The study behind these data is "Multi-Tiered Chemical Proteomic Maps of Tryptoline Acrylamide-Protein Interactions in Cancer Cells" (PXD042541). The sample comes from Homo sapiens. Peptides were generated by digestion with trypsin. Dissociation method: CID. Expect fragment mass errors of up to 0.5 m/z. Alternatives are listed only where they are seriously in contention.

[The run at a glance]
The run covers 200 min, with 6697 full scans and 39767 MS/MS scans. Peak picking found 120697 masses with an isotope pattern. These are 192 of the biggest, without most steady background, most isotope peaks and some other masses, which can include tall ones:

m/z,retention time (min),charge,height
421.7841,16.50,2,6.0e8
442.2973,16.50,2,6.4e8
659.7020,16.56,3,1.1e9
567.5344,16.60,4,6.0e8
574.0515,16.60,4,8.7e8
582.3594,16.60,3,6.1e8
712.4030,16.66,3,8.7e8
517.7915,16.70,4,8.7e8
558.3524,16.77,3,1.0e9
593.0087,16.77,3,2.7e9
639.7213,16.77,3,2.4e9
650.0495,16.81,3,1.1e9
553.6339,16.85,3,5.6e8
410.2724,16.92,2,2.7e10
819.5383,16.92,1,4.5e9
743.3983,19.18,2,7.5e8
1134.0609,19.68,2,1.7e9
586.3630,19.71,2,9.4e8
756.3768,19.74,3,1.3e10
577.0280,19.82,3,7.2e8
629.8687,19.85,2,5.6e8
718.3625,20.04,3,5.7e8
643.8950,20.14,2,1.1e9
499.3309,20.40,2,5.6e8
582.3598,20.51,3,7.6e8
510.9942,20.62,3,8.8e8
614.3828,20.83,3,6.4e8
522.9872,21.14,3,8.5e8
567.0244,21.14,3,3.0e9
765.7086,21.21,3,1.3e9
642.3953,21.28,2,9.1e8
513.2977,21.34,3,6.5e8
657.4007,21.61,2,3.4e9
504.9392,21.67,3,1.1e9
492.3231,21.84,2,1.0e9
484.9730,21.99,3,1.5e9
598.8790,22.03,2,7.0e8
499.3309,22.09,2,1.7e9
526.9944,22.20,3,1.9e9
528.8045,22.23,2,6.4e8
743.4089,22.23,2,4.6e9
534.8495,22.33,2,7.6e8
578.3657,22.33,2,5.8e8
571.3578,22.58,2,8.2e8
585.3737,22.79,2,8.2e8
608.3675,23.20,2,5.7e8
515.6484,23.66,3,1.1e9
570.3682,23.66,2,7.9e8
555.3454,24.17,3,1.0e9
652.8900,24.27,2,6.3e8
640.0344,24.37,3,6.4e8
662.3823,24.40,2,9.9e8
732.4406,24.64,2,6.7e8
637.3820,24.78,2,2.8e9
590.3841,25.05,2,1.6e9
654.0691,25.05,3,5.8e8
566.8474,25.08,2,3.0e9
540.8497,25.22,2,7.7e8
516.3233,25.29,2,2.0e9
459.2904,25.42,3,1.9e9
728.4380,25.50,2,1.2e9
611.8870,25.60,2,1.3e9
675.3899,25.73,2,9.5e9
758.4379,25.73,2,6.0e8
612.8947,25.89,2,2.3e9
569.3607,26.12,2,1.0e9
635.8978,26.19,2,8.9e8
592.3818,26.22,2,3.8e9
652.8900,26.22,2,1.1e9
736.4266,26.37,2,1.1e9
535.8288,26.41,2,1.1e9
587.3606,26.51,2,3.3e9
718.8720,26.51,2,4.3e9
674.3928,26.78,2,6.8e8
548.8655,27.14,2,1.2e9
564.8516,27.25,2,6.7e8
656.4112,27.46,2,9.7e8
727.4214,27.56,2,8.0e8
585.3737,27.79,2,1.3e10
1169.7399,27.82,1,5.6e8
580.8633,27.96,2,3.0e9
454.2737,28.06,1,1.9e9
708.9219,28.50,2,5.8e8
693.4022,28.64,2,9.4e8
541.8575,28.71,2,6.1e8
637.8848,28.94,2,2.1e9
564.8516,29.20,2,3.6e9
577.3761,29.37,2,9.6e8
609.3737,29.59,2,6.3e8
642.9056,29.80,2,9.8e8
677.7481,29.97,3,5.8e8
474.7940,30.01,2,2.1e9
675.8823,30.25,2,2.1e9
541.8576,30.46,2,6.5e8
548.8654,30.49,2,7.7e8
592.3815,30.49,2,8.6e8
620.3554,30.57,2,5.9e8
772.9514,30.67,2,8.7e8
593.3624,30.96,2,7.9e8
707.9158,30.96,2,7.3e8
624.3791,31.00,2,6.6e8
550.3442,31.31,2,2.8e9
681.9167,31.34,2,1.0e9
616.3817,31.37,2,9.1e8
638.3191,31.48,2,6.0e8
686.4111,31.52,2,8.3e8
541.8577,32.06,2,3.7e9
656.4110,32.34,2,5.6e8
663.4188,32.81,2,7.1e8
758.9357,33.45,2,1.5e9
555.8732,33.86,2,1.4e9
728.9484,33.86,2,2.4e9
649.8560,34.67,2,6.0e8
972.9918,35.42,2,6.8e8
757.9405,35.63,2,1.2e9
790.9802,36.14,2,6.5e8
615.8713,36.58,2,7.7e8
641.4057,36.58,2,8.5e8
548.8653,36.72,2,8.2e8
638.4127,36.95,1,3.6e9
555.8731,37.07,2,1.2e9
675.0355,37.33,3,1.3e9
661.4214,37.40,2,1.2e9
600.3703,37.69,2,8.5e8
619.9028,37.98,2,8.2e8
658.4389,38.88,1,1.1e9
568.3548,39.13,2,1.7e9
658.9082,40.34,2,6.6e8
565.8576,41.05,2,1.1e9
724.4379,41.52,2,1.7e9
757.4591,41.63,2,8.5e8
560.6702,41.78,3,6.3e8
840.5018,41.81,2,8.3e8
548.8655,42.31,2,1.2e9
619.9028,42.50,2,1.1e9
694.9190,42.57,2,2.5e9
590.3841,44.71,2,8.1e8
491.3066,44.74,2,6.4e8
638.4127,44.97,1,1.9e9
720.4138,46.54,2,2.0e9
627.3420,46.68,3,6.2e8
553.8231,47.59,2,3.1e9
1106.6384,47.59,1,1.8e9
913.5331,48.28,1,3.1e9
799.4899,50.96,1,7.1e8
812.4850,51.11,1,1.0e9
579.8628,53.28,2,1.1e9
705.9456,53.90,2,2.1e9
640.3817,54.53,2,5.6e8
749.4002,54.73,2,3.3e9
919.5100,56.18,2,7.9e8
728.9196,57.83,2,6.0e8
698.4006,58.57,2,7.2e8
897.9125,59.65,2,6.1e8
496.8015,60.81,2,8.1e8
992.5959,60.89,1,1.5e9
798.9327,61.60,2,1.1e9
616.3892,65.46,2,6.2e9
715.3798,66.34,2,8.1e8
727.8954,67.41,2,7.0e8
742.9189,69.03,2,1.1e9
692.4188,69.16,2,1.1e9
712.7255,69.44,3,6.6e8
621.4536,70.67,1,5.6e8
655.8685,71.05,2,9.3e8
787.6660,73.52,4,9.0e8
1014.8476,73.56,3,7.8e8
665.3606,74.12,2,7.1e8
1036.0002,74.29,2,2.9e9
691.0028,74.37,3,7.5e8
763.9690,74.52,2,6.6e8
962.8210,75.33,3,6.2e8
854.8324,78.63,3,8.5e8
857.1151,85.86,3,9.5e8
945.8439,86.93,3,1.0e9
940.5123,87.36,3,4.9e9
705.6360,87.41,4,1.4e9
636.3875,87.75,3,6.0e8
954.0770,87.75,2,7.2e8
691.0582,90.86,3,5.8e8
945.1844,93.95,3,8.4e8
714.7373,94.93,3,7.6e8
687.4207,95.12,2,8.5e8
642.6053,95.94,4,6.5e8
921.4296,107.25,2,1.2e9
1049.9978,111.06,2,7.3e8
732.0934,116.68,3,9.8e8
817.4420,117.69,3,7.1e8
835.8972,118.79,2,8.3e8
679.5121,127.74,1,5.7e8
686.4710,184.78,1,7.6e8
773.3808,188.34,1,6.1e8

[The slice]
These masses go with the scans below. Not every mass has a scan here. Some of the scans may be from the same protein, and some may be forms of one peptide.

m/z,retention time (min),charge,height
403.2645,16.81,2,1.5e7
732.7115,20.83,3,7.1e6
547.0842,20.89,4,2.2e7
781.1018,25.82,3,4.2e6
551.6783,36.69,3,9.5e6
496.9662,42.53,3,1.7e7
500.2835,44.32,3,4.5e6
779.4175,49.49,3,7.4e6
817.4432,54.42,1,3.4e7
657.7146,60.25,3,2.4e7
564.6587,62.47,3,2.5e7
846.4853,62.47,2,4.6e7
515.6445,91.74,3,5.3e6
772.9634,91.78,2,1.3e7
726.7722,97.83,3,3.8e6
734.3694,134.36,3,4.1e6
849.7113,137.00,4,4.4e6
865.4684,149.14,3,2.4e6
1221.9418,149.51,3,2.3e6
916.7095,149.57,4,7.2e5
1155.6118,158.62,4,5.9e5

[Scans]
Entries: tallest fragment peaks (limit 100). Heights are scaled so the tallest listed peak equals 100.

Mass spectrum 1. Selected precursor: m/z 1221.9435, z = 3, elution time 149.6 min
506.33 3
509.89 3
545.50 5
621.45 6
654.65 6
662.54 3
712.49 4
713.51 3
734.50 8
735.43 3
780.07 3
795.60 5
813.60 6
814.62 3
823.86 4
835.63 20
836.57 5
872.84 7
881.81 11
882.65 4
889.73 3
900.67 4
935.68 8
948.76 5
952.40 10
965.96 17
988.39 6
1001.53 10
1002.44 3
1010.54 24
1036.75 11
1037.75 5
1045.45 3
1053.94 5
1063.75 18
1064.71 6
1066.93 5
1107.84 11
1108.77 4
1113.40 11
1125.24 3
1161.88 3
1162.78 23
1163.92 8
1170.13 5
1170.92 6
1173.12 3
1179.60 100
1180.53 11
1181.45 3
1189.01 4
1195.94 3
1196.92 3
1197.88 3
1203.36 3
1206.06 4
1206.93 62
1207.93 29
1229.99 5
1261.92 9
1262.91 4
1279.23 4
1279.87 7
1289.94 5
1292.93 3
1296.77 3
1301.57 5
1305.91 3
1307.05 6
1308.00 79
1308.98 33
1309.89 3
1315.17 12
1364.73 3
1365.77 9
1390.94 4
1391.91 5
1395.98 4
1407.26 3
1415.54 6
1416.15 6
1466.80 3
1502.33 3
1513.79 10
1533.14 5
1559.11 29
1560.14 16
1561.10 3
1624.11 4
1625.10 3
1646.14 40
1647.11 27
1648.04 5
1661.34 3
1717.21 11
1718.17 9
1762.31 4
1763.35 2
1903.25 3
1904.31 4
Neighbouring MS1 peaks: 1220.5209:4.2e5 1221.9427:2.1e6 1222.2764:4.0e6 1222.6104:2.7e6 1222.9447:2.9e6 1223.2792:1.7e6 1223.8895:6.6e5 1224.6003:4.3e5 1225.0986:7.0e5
Annotation: 1308.00 [b9]; 1206.93 [b8]; 1646.14 [y15]; 1308.98 [b9 M+1]; 1207.93 [b8 M+1]; 1559.11 [y14]; 1647.11 [y15 M+1]; 1162.78 [y10]; 835.63 [y7]; 1063.75 [y9]; 1560.14 [y14 M+1]; 1107.84 [b7]; 881.81 [b13²⁺]; 1717.21 [y16]; 1036.75 [b6]; 952.40 [y17²⁺]; 1261.92 [y11]; 1718.17 [y16 M+1]; 935.68 [b5]; 1163.92 [y10 M+1]; 734.50 [y6]; 1064.71 [y9 M+1]; 621.45 [y5]; 1415.54 [b23²⁺]; 948.76 [y8]; 1301.57 [b21²⁺]; 836.57 [y7 M+1]; 1037.75 [b6 M+1]; 1289.94 [b9-H2O]; 1229.99 [y22²⁺]; 1053.94 [b16²⁺]; 1066.93 [y19²⁺]; 1533.14 [b11]; 1108.77 [b7 M+1]; 1262.91 [y11 M+1]; 1904.31 [y17 M+1]; 1390.94 [y12]; 823.86 [y15²⁺]; 1762.31 [b13]; 1903.25 [y17]; 735.43 [y6 M+1]; 1763.35 [b13 M+1]
Proposed sequence: (+304.21)-QTQSWTAVTPQQTWASPAEVVDLTLDEDSR
Confidence: very strong

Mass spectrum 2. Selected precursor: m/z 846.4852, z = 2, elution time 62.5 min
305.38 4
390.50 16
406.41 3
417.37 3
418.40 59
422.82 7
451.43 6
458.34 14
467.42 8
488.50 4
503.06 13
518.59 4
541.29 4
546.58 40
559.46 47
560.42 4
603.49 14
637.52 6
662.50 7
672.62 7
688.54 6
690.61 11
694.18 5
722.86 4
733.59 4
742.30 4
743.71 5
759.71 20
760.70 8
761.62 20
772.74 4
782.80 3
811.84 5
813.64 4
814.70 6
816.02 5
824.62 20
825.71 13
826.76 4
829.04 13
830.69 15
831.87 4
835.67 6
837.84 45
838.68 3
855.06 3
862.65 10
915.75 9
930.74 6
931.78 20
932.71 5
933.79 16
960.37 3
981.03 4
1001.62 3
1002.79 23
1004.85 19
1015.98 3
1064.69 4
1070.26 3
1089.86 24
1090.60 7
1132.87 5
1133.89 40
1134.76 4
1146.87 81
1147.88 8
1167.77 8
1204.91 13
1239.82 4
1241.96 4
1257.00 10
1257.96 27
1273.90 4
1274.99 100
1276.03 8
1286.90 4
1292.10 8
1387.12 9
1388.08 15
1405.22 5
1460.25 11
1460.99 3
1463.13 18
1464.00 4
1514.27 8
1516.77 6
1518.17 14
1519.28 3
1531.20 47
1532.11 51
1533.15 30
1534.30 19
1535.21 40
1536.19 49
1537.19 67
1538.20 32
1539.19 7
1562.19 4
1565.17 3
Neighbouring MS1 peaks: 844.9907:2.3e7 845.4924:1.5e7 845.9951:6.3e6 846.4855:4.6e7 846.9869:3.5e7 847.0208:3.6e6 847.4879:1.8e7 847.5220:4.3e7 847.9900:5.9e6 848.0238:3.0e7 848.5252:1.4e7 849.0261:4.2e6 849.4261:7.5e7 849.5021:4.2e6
Annotation: 1274.99 [y13]; 1146.87 [y12]; 418.40 [b1]; 559.46 [y5]; 837.84 [precursor-H2O²⁺]; 546.58 [b2]; 1133.89 [b9]; 1257.96 [y13-NH3]; 1089.86 [y11]; 1002.79 [y10]; 931.78 [y9]; 761.62 [b5]; 759.71 [y7]; 1004.85 [b8]; 390.50 [a1]; 933.79 [b7]; 830.69 [y8]; 1518.17 [b13]; 603.49 [b3]; 1204.91 [b10]; 690.61 [b4]; 862.65 [b6]; 915.75 [b7-H2O]; 1147.88 [y12 M+1]; 760.70 [y7 M+1]; 1276.03 [y13 M+1]; 672.62 [b4-H2O]; 688.54 [y6]; 932.71 [y9 M+1]; 743.71 [b5-H2O]; 1273.90 [b11-H2O]; 831.87 [y8 M+1]; 1134.76 [b9 M+1]; 488.50 [y4]; 560.42 [y5 M+1]; 518.59 [a2]; 813.64 [y8-NH3]; 1519.28 [b13 M+1]
Proposed sequence: (+304.21)-LQGSATAAEASLLR
Confidence: very strong

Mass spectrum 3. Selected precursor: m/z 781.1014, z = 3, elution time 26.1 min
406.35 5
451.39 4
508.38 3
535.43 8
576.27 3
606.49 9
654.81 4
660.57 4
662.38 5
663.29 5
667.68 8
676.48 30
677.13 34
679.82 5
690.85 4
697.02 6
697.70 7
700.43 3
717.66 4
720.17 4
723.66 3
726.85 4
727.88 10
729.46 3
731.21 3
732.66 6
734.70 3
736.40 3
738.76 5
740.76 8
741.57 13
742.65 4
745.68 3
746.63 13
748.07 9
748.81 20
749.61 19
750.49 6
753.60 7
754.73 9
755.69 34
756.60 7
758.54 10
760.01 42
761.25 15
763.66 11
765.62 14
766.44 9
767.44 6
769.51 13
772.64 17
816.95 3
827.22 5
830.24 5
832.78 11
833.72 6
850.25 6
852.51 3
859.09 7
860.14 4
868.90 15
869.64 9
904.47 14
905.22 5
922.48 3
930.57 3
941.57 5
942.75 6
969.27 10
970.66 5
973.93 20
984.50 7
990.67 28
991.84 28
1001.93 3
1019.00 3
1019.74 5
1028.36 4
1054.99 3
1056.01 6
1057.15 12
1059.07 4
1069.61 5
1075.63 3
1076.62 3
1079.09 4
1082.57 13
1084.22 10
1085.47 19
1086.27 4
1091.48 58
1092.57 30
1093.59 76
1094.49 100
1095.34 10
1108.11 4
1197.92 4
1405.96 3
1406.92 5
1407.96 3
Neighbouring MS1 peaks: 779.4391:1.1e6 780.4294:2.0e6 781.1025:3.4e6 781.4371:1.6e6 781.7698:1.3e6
Annotation: 755.69 [y12²⁺]; 676.48 [b7²⁺]; 990.67 [y10]; 868.90 [y14²⁺]; 904.47 [y15²⁺]; 746.63 [y12-H2O²⁺]; 1084.22 [b16²⁺]; 606.49 [b3]; 535.43 [b2]; 753.60 [b9²⁺]; 662.38 [y6]; 406.35 [b1]
Proposed sequence: (+304.21)-TEAPESK(+304.21)PGSSSSLSLR
Confidence: very strong

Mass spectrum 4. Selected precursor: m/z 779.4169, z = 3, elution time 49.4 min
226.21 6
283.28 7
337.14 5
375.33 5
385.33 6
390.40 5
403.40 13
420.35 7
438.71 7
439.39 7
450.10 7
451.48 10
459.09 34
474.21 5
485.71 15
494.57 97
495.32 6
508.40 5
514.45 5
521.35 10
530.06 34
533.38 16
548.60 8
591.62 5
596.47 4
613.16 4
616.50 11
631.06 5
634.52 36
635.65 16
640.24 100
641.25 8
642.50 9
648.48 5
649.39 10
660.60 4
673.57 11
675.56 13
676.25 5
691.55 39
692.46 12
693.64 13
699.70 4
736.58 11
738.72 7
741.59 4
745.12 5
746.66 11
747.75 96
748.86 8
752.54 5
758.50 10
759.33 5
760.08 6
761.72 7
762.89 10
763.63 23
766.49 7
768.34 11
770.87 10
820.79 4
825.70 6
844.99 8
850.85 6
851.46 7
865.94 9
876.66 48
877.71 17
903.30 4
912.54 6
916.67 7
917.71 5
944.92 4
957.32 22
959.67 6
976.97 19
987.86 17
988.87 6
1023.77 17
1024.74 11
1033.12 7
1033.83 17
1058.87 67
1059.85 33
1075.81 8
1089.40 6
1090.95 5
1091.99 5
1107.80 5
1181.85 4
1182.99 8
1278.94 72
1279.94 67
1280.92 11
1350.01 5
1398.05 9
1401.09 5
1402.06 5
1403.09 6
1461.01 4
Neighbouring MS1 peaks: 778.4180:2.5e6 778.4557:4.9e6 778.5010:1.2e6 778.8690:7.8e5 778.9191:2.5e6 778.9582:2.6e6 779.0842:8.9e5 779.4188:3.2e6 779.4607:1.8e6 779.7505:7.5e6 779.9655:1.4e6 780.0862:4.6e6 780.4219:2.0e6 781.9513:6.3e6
Annotation: 640.24 [y11²⁺]; 494.57 [b7²⁺]; 1278.94 [y11]; 1279.94 [y11 M+1]; 1058.87 [b8]; 876.66 [y7]; 691.55 [b4]; 634.52 [b3]; 459.09 [b6²⁺]; 530.06 [b8²⁺]; 1059.85 [b8 M+1]; 976.97 [b16²⁺]; 877.71 [y7 M+1]; 1023.77 [y8]; 987.86 [b7]; 533.38 [b2]; 635.65 [b3 M+1]; 675.56 [y12²⁺]; 692.46 [b4 M+1]; 673.57 [b4-H2O]; 1024.74 [y8 M+1]; 616.50 [b3-H2O]; 642.50 [y5]; 420.35 [b1]; 916.67 [b6]; 988.87 [b7 M+1]; 385.33 [y3]; 514.45 [y4]; 591.62 [y10²⁺]; 1350.01 [y12]; 1461.01 [b12]; 1181.85 [y10]
Proposed sequence: (+304.21)-DITGPQAAPSAFPHQELPR
Confidence: very strong

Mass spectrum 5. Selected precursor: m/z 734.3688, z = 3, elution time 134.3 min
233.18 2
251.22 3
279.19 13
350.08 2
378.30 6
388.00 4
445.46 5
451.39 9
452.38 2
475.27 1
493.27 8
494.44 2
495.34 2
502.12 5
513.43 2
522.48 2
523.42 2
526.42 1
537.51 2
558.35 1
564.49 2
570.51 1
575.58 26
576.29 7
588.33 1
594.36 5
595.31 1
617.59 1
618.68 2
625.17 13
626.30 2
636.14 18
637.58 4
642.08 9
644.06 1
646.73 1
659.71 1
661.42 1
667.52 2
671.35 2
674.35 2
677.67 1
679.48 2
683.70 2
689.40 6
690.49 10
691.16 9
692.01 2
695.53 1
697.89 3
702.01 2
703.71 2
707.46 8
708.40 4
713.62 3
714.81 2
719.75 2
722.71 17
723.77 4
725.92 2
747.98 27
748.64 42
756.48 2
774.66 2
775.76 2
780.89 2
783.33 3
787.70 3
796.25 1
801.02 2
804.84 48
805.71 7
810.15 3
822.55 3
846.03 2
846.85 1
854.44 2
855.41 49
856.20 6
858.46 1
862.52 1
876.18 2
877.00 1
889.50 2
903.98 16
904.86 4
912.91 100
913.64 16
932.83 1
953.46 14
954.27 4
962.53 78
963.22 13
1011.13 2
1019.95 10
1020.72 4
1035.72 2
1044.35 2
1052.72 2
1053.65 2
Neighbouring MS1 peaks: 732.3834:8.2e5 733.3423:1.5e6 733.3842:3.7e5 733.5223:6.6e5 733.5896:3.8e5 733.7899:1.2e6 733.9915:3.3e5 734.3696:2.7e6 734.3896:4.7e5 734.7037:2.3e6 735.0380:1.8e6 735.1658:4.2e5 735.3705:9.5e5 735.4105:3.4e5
Annotation: 912.91 [y12²⁺]; 855.41 [y11²⁺]; 804.84 [y10²⁺]; 747.98 [y9²⁺]; 575.58 [y6²⁺]; 953.46 [b8]; 279.19 [b2]; 625.17 [y7²⁺]; 1019.95 [y14²⁺]; 690.49 [y8²⁺]; 642.08 [y13³⁺]; 451.39 [y1]; 707.46 [b6]; 493.27 [b4]; 576.29 [b5-H2O]; 378.30 [b3]; 689.40 [b6-H2O]; 594.36 [b5]; 954.27 [b8 M+1]; 637.58 [y2]; 708.40 [b6 M+1]; 822.55 [b7]; 251.22 [a2]; 494.44 [b4 M+1]; 876.18 [b14²⁺]; 452.38 [y1 M+1]; 595.31 [b5 M+1]
Proposed sequence: YDVDTLDMVFLDHWK(+304.21)
Confidence: very strong

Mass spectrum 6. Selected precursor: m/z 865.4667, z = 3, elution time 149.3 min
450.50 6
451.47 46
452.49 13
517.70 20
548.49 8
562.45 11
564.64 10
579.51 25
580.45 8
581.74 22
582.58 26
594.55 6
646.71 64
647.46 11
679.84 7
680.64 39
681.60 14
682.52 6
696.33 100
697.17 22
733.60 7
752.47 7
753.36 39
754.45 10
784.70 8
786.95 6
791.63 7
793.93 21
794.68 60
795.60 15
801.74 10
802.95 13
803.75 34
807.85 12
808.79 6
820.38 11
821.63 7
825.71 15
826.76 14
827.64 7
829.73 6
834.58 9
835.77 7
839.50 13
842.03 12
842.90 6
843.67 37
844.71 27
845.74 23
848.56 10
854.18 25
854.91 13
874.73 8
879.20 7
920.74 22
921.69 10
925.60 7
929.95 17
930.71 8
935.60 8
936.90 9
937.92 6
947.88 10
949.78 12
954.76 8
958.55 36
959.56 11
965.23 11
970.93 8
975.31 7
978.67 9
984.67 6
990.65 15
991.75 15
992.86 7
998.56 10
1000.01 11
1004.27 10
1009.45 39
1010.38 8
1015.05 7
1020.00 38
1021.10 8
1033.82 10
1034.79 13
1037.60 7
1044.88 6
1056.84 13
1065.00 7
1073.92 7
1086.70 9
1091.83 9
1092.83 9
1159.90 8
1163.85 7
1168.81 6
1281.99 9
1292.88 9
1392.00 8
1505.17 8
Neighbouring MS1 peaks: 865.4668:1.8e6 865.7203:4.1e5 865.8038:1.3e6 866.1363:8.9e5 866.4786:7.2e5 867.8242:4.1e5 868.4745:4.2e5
Annotation: 696.33 [b10²⁺]; 646.71 [b9²⁺]; 451.47 [y1]; 680.64 [y3]; 843.67 [y4]; 579.51 [y2]; 920.74 [b6]; 990.65 [y5]; 681.60 [y3 M+1]; 452.49 [y1 M+1]; 562.45 [y2-NH3]; 921.69 [b6 M+1]; 1033.82 [b7]; 1091.83 [y6]; 580.45 [y2 M+1]; 752.47 [b11²⁺]; 791.63 [b5]
Proposed sequence: (+304.21)-QASEAELEEVLTFYTQK(+304.21)
Confidence: very strong

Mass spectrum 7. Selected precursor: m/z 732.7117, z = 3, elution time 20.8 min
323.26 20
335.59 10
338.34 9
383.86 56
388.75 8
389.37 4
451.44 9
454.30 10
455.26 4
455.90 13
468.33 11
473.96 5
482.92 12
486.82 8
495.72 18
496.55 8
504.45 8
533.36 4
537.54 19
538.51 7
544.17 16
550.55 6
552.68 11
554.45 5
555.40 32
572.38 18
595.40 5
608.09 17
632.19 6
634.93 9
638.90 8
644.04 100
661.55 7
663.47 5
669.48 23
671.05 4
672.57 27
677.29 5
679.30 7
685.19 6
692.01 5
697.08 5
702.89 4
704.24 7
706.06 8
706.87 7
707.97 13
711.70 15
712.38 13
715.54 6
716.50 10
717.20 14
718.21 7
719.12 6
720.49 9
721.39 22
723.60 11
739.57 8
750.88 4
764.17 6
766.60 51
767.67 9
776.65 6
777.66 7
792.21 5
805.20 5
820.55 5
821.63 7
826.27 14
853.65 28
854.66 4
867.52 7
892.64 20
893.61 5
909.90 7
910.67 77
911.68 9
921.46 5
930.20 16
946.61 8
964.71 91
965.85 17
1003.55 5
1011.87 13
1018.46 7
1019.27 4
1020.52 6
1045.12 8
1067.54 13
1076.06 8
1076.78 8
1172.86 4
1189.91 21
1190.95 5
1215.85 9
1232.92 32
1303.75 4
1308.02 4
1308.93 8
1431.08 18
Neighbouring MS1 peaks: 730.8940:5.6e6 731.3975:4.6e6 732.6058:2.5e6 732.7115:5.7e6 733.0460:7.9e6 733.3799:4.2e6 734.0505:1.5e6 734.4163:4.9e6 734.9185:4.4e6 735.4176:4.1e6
Annotation: 644.04 [y11²⁺]; 964.71 [y8]; 910.67 [b6]; 383.86 [y6²⁺]; 766.60 [y6]; 1232.92 [b9]; 555.40 [b2]; 853.65 [b5]; 672.57 [y12²⁺]; 669.48 [y5]; 1189.91 [y10]; 892.64 [b6-H2O]; 537.54 [b2-H2O]; 1431.08 [b11]; 572.38 [y4]; 965.85 [y8 M+1]; 608.09 [b9-H2O²⁺]; 930.20 [b15²⁺]; 544.17 [b8-H2O²⁺]; 1011.87 [b16²⁺]; 482.92 [y8²⁺]; 468.33 [b1]; 335.59 [y5²⁺]; 767.67 [y6 M+1]; 911.68 [b6 M+1]; 338.34 [y2]; 739.57 [b4]; 538.51 [b2-H2O M+1]; 867.52 [y7]; 821.63 [y15²⁺]; 1190.95 [y10 M+1]; 554.45 [y4-H2O]; 854.66 [b5 M+1]
Proposed sequence: (+304.21)-YSPSNGPPQPTPPPHYR
Confidence: very strong

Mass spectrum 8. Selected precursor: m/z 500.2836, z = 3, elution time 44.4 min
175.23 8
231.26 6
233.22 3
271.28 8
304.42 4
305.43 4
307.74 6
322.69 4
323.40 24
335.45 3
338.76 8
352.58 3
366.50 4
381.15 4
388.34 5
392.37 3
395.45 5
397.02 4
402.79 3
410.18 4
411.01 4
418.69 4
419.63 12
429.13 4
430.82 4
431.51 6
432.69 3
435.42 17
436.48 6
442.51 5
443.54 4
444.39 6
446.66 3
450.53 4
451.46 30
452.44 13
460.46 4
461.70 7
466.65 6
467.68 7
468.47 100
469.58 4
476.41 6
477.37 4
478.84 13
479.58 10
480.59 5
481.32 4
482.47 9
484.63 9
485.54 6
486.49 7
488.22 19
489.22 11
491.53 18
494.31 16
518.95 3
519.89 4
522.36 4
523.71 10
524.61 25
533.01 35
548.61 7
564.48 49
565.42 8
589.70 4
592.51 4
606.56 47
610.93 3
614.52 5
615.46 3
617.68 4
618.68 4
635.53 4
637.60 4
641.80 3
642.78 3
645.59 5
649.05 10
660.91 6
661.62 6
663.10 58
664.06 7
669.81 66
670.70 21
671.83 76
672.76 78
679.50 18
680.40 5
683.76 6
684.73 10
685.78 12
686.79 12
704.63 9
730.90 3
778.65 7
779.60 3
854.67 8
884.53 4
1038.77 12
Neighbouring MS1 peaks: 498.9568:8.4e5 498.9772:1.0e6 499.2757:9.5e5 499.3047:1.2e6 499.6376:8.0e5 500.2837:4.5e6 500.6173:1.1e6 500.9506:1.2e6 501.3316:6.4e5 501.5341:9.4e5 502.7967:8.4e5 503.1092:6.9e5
Annotation: 468.47 [b5²⁺]; 663.10 [b8²⁺]; 564.48 [y4]; 606.56 [b7²⁺]; 533.01 [b6²⁺]; 679.50 [y5]; 435.42 [y3]; 1038.77 [y8]; 704.63 [b3-NH3]; 175.23 [y1]; 271.28 [y2-NH3]; 565.42 [y4 M+1]; 778.65 [y6]; 436.48 [y3 M+1]; 680.40 [y5 M+1]; 779.60 [y6 M+1]
Proposed sequence: (+304.21)-RPYVDEFLR
Confidence: very strong

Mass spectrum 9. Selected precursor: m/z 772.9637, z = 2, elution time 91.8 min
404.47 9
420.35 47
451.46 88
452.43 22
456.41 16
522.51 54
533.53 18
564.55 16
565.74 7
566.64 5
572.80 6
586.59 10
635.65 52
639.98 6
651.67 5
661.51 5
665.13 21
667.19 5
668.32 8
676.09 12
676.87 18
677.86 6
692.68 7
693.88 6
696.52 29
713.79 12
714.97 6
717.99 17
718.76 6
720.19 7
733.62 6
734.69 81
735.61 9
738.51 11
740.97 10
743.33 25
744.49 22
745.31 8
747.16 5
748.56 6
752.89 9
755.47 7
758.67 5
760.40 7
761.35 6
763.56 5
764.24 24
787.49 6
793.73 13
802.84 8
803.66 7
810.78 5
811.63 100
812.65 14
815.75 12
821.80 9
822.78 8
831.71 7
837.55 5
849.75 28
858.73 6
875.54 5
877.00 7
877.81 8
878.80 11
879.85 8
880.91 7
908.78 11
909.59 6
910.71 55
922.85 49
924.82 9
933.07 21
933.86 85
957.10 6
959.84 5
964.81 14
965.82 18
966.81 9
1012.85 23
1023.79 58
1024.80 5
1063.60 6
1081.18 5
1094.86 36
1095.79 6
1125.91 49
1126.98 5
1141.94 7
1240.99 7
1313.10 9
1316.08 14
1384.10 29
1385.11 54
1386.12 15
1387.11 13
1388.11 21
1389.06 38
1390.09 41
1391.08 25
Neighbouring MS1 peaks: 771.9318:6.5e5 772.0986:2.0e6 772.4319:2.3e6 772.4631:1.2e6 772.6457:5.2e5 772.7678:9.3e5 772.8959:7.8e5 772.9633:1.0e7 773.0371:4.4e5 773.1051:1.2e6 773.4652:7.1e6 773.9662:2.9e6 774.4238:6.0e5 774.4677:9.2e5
Annotation: 811.63 [b4]; 451.46 [y1]; 734.69 [y4]; 1023.79 [b6]; 910.71 [b5]; 522.51 [y2]; 635.65 [y3]; 1125.91 [y7]; 420.35 [b1]; 1094.86 [b7]; 696.52 [b3]; 849.75 [y5]; 764.24 [precursor-H2O²⁺]; 1012.85 [y6]; 452.43 [y1 M+1]; 533.53 [b2]; 812.65 [b4 M+1]; 735.61 [y4 M+1]; 831.71 [y5-H2O]; 1095.79 [b7 M+1]; 1024.80 [b6 M+1]; 1126.98 [y7 M+1]
Proposed sequence: (+304.21)-DLYDVLAK(+304.21)
Confidence: very strong

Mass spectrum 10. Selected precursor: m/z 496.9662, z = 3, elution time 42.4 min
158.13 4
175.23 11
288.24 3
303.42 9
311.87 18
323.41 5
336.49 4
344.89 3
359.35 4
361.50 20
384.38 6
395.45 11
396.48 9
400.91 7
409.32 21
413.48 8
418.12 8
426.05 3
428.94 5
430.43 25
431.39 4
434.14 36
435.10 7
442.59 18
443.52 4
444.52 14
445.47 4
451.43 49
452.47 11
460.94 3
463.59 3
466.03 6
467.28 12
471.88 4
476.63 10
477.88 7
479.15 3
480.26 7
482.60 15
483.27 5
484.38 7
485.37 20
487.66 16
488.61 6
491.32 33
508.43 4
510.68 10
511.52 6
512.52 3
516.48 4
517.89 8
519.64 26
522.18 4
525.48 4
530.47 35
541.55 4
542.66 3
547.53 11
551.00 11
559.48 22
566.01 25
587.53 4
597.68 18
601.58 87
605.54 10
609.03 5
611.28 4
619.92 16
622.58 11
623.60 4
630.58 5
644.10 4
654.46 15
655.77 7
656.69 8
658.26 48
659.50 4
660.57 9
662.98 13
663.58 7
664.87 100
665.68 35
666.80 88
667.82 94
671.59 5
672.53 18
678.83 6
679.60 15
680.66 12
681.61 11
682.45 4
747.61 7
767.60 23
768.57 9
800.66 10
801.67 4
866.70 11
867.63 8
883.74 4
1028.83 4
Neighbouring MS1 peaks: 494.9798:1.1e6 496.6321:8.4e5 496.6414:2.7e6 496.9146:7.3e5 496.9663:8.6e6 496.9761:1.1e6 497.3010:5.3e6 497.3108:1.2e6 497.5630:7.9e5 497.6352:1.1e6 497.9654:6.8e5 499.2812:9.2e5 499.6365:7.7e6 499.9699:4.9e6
Annotation: 601.58 [b8²⁺]; 658.26 [b9²⁺]; 530.47 [b6²⁺]; 491.32 [precursor-H2O³⁺]; 430.43 [y4]; 566.01 [b7²⁺]; 559.48 [y5]; 409.32 [b4²⁺]; 672.53 [y6]; 175.23 [y1]; 800.66 [b4-NH3]; 660.57 [a3]; 466.03 [b5²⁺]; 359.35 [y3]; 431.39 [y4 M+1]; 1028.83 [y9]; 288.24 [y2]
Proposed sequence: (+304.21)-RLNEIEAALR
Confidence: very strong

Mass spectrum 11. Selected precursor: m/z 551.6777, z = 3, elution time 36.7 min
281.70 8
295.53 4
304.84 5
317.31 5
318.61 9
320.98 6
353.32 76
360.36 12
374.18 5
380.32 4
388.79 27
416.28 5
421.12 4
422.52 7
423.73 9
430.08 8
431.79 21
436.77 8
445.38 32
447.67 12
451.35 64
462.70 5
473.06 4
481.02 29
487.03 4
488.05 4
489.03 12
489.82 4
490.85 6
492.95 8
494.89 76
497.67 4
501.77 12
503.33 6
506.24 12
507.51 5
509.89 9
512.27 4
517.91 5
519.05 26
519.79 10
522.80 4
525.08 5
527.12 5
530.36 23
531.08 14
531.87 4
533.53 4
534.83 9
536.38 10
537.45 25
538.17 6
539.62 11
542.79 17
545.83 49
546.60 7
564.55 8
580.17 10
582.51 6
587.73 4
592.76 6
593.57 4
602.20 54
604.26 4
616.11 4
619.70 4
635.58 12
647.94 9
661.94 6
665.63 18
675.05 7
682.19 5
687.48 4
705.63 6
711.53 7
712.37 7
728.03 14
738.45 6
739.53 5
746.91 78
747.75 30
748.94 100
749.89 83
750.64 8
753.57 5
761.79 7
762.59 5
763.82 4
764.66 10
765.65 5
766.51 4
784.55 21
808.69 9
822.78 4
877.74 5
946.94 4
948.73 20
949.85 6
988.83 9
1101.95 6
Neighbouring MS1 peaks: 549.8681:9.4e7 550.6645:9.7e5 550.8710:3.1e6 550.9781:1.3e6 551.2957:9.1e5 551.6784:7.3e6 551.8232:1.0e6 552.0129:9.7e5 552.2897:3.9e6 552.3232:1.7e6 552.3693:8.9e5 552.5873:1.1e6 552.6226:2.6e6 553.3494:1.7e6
Annotation: 353.32 [b3²⁺]; 494.89 [b6²⁺]; 451.35 [y1]; 602.20 [b8²⁺]; 545.83 [precursor-H2O³⁺]; 445.38 [b5²⁺]; 388.79 [b4²⁺]; 948.73 [y6]; 665.63 [y3]; 764.66 [y4]; 988.83 [b6]; 949.85 [y6 M+1]; 877.74 [y5]; 765.65 [y4 M+1]; 687.48 [b3-H2O]
Proposed sequence: (+304.21)-REDALVLTK(+304.21)
Confidence: strong

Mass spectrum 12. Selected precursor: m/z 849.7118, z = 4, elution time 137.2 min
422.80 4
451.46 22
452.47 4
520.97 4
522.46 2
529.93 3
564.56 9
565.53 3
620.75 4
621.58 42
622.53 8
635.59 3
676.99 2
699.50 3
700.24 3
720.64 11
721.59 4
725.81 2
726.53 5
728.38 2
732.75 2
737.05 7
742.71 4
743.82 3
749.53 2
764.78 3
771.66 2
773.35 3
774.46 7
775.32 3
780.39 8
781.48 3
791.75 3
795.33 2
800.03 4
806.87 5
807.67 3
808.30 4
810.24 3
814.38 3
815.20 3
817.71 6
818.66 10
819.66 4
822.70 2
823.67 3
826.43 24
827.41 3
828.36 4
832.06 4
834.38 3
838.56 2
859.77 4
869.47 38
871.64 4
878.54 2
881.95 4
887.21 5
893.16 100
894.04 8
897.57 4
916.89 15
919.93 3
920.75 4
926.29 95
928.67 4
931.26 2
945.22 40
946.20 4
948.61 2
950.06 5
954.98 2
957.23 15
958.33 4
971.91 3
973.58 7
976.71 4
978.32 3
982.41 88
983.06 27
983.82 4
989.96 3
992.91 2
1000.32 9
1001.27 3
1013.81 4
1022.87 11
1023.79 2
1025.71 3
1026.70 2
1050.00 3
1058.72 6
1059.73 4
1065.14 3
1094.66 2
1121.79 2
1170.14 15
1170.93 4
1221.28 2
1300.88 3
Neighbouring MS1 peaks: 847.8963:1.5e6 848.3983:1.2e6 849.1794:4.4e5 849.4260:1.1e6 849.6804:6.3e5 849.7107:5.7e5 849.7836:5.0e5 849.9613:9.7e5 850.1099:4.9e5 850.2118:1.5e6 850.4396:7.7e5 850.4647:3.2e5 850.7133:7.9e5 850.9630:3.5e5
Annotation: 926.29 [b20³⁺]; 621.58 [y3]; 945.22 [b21³⁺]; 869.47 [b18³⁺]; 826.43 [b5-H2O or b17³⁺]; 451.46 [y1]; 957.23 [b15²⁺]; 1170.14 [y16²⁺]; 1022.87 [b16²⁺]; 720.64 [y4]; 1000.32 [y13²⁺]; 564.56 [y2]; 780.39 [y16³⁺]; 622.53 [y3 M+1]; 1058.72 [b7]; 920.75 [y6]; 452.47 [y1 M+1]; 721.59 [y4 M+1]; 1059.73 [b7 M+1]; 791.75 [y5]; 565.53 [y2 M+1]
Proposed sequence: (+304.21)-GHDDDLTPLEGSLEEMK(+304.21)EAVGLK(+304.21)
Confidence: very strong

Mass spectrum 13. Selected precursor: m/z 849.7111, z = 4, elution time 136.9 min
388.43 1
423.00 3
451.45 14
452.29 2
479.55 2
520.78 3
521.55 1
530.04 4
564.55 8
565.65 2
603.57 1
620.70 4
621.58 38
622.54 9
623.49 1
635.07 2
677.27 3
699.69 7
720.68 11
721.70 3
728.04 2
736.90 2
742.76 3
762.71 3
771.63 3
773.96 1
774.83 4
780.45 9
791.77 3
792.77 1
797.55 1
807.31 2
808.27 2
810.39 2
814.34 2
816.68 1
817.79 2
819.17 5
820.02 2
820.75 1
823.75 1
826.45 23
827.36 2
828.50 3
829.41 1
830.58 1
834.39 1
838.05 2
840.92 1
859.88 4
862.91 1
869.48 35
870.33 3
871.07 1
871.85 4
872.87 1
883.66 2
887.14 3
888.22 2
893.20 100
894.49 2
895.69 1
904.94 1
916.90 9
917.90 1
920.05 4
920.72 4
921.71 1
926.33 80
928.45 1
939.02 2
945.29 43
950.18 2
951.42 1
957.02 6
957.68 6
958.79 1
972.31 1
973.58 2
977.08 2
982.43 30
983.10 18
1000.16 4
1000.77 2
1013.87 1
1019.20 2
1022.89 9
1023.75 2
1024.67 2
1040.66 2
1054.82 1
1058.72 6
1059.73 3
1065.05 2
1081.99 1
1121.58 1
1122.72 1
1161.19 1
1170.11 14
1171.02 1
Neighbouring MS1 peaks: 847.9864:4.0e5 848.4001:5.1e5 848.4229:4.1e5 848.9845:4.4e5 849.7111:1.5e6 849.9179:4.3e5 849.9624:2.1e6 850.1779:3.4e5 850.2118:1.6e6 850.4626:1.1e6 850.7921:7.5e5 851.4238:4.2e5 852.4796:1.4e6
Same precursor as scan 12 and at about the same time. The peaks in common include scan 12's y2, y3, y4, y5, y6, y13²⁺, y16²⁺ and y16³⁺.
Annotation: 945.29 [b21³⁺]; 621.58 [y3]; 869.48 [b18³⁺]; 826.45 [b5-H2O or b17³⁺]; 451.45 [y1]; 1170.11 [y16²⁺]; 720.68 [y4]; 1022.89 [b16²⁺]; 622.54 [y3 M+1]; 780.45 [y16³⁺]; 564.55 [y2]; 1058.72 [b7]; 957.68 [b6]; 920.72 [y6]; 1000.16 [y13²⁺]; 791.77 [y5]; 721.70 [y4 M+1]; 771.63 [b12²⁺]; 1059.73 [b7 M+1]; 728.04 [b11²⁺]; 452.29 [y1 M+1]; 565.65 [y2 M+1]; 792.77 [y5 M+1]; 921.71 [y6 M+1]; 958.79 [b6 M+1]
Proposed sequence: (+304.21)-GHDDDLTPLEGSLEEMK(+304.21)EAVGLK(+304.21)
Confidence: very strong

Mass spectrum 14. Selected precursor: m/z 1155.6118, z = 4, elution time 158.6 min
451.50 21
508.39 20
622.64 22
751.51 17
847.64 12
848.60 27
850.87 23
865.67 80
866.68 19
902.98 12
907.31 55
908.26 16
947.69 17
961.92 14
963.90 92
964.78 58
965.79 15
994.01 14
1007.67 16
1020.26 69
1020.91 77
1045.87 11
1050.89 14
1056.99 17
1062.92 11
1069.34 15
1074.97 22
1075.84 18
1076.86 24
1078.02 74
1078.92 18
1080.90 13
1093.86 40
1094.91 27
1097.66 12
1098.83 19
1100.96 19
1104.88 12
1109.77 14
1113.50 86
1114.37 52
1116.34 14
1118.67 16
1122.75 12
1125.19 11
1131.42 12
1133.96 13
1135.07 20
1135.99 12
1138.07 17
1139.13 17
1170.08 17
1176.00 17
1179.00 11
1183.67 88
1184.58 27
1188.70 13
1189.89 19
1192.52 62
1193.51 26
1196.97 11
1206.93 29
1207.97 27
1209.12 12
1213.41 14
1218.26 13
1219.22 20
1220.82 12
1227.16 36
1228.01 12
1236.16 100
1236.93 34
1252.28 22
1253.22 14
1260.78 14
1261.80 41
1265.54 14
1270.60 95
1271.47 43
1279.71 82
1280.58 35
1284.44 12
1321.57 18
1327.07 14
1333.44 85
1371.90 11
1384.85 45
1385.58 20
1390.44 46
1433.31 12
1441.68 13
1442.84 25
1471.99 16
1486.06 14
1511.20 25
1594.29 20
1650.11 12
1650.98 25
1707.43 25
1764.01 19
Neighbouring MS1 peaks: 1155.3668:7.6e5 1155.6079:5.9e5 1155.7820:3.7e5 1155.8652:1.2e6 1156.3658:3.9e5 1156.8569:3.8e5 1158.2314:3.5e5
Annotation: 1236.16 [b20²⁺]; 1279.71 [b21²⁺]; 865.67 [y5]; 1020.91 [b15²⁺]; 1384.85 [b23²⁺]; 1093.86 [y7]; 1206.93 [y8]; 1207.97 [y8 M+1]; 848.60 [y5-NH3]; 1094.91 [y7 M+1]; 1074.97 [y17²⁺]; 622.64 [y3]; 451.50 [y1]; 508.39 [y2]; 1594.29 [b27²⁺]; 866.68 [y5 M+1]; 751.51 [y4]; 947.69 [y6-NH3]; 1486.06 [b25²⁺]; 847.64 [y5-H2O]
Proposed sequence: (+304.21)-QTPAQYLAQHEQ(+0.98)LLLDASASSPIDSSELLLEVNENGK(+304.21) with an M+1 precursor
Confidence: very weak
Alternatives: (+304.21)-QTPAQYLAQ(+0.98)HEQLLLDASASSPIDSSELLLEVNENGK(+304.21) with an M+1 precursor, very weak; (+304.21)-QTPAQ(+0.98)YLAQHEQLLLDASASSPIDSSELLLEVNENGK(+304.21) with an M+1 precursor, very weak; (+304.21)-Q(+0.98)TPAQYLAQHEQLLLDASASSPIDSSELLLEVNENGK(+304.21) with an M+1 precursor, very weak

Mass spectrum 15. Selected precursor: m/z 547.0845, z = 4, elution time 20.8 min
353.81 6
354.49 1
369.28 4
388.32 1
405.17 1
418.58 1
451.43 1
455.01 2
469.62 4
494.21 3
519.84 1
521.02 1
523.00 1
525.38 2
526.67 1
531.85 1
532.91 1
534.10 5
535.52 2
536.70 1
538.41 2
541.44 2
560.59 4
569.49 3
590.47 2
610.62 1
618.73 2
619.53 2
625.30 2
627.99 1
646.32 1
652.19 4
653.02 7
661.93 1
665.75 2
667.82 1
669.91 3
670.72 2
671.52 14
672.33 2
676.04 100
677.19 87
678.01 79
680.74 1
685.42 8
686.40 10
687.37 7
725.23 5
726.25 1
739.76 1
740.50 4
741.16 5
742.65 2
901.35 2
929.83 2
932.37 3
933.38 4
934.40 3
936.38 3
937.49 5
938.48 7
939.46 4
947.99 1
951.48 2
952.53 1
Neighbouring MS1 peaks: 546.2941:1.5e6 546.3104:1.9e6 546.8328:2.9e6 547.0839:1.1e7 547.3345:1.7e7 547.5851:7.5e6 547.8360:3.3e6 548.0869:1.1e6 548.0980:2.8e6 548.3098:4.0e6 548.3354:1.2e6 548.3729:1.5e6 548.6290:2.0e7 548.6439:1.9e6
Annotation: 676.04 [b7²⁺]; 671.52 [b10³⁺]; 937.49 [b3]; 740.50 [b8²⁺]; 569.49 [b5²⁺]
Proposed sequence: (+304.21)-K(+304.21)AEEAVNEVK(+304.21)R
Confidence: very strong

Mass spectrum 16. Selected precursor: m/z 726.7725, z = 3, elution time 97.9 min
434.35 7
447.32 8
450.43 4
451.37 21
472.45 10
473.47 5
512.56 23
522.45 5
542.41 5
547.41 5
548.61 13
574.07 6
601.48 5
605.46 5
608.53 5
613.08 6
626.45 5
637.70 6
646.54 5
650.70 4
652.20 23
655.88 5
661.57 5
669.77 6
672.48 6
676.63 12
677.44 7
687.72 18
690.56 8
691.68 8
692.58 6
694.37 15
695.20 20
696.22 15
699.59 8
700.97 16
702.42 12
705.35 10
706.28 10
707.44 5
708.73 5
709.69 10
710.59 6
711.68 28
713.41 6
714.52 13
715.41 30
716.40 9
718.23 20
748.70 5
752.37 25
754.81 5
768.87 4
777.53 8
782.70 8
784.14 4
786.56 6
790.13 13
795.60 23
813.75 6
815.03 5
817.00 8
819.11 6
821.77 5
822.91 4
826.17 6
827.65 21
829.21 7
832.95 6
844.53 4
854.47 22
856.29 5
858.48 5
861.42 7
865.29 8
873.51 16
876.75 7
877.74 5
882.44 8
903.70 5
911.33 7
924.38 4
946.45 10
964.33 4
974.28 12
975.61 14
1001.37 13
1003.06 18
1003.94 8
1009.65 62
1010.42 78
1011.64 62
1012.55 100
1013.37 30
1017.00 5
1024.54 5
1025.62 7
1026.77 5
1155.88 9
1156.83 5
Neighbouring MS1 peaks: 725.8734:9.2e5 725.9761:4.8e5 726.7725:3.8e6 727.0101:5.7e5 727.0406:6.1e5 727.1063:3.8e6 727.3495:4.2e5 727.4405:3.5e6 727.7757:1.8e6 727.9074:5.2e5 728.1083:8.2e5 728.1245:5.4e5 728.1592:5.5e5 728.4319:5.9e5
Annotation: 752.37 [y11²⁺]; 652.20 [y9²⁺]; 854.47 [b10²⁺]; 1003.06 [b13²⁺]; 873.51 [y13²⁺]; 714.52 [y6]; 472.45 [y4]; 946.45 [b12²⁺]; 434.35 [b1]; 601.48 [y5]; 547.41 [b2]
Proposed sequence: (+304.21)-ELEAEGVK(+304.21)LELALR
Confidence: strong

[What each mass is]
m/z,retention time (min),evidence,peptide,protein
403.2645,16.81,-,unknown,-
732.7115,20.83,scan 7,(+304.21)-YSPSNGPPQPTPPPHYR,CBFA2T3
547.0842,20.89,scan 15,(+304.21)-K(+304.21)AEEAVNEVK(+304.21)R,CBFA2T3 (or a close relative)
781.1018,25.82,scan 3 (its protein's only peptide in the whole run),(+304.21)-TEAPESK(+304.21)PGSSSSLSLR,CLN3 (rests on one peptide)
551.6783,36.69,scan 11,(+304.21)-REDALVLTK(+304.21),CTDSP2
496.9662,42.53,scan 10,(+304.21)-RLNEIEAALR,MICAL1
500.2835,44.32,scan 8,(+304.21)-RPYVDEFLR,CTDSP2
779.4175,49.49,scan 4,(+304.21)-DITGPQAAPSAFPHQELPR,LIME1
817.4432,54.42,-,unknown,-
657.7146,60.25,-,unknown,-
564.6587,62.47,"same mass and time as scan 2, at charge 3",(+304.21)-LQGSATAAEASLLR,LIME1
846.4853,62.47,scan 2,(+304.21)-LQGSATAAEASLLR,LIME1
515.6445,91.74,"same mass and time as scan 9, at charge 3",(+304.21)-DLYDVLAK(+304.21),MICAL1
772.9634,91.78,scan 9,(+304.21)-DLYDVLAK(+304.21),MICAL1
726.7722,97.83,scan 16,(+304.21)-ELEAEGVK(+304.21)LELALR,MICAL1
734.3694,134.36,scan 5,YDVDTLDMVFLDHWK(+304.21),COMT
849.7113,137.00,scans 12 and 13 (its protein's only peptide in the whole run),(+304.21)-GHDDDLTPLEGSLEEMK(+304.21)EAVGLK(+304.21),MCPH1 (rests on one peptide)
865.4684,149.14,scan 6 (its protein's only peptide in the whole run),(+304.21)-QASEAELEEVLTFYTQK(+304.21),TTLL5 (rests on one peptide)
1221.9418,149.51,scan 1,(+304.21)-QTQSWTAVTPQQTWASPAEVVDLTLDEDSR,ARK2N (or a close relative)
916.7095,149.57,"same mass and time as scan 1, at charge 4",(+304.21)-QTQSWTAVTPQQTWASPAEVVDLTLDEDSR,ARK2N (or a close relative)
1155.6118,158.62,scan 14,(+304.21)-QTPAQYLAQHEQ(+0.98)LLLDASASSPIDSSELLLEVNENGK(+304.21) with an M+1 precursor (uncertain),CBFA2T3

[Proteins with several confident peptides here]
- Scans 2 and 4: 2 peptides of Lck-interacting transmembrane adapter 1 (LIME1, Q9H400). These scans cover residues 51-64 and 109-127 of its 295 residues.
- Scans 7, 14 and 15: 3 peptides of Protein CBFA2T3 (CBFA2T3, O75081). These scans cover residues 256-292, 327-343 and 489-499 of its 653 residues. 1 of the peptides could also come from a close relative.
- Scans 8 and 11: 2 peptides of Carboxy-terminal domain RNA polymerase II polypeptide A small phosphatase 2 (CTDSP2, O14595). These scans cover residues 12-20 and 143-151 of its 271 residues.
- Scans 9, 10 and 16: 3 peptides of [F-actin]-monooxygenase MICAL1 (MICAL1, Q8TDZ2). These scans cover residues 481-488 and 934-957 of its 1067 residues.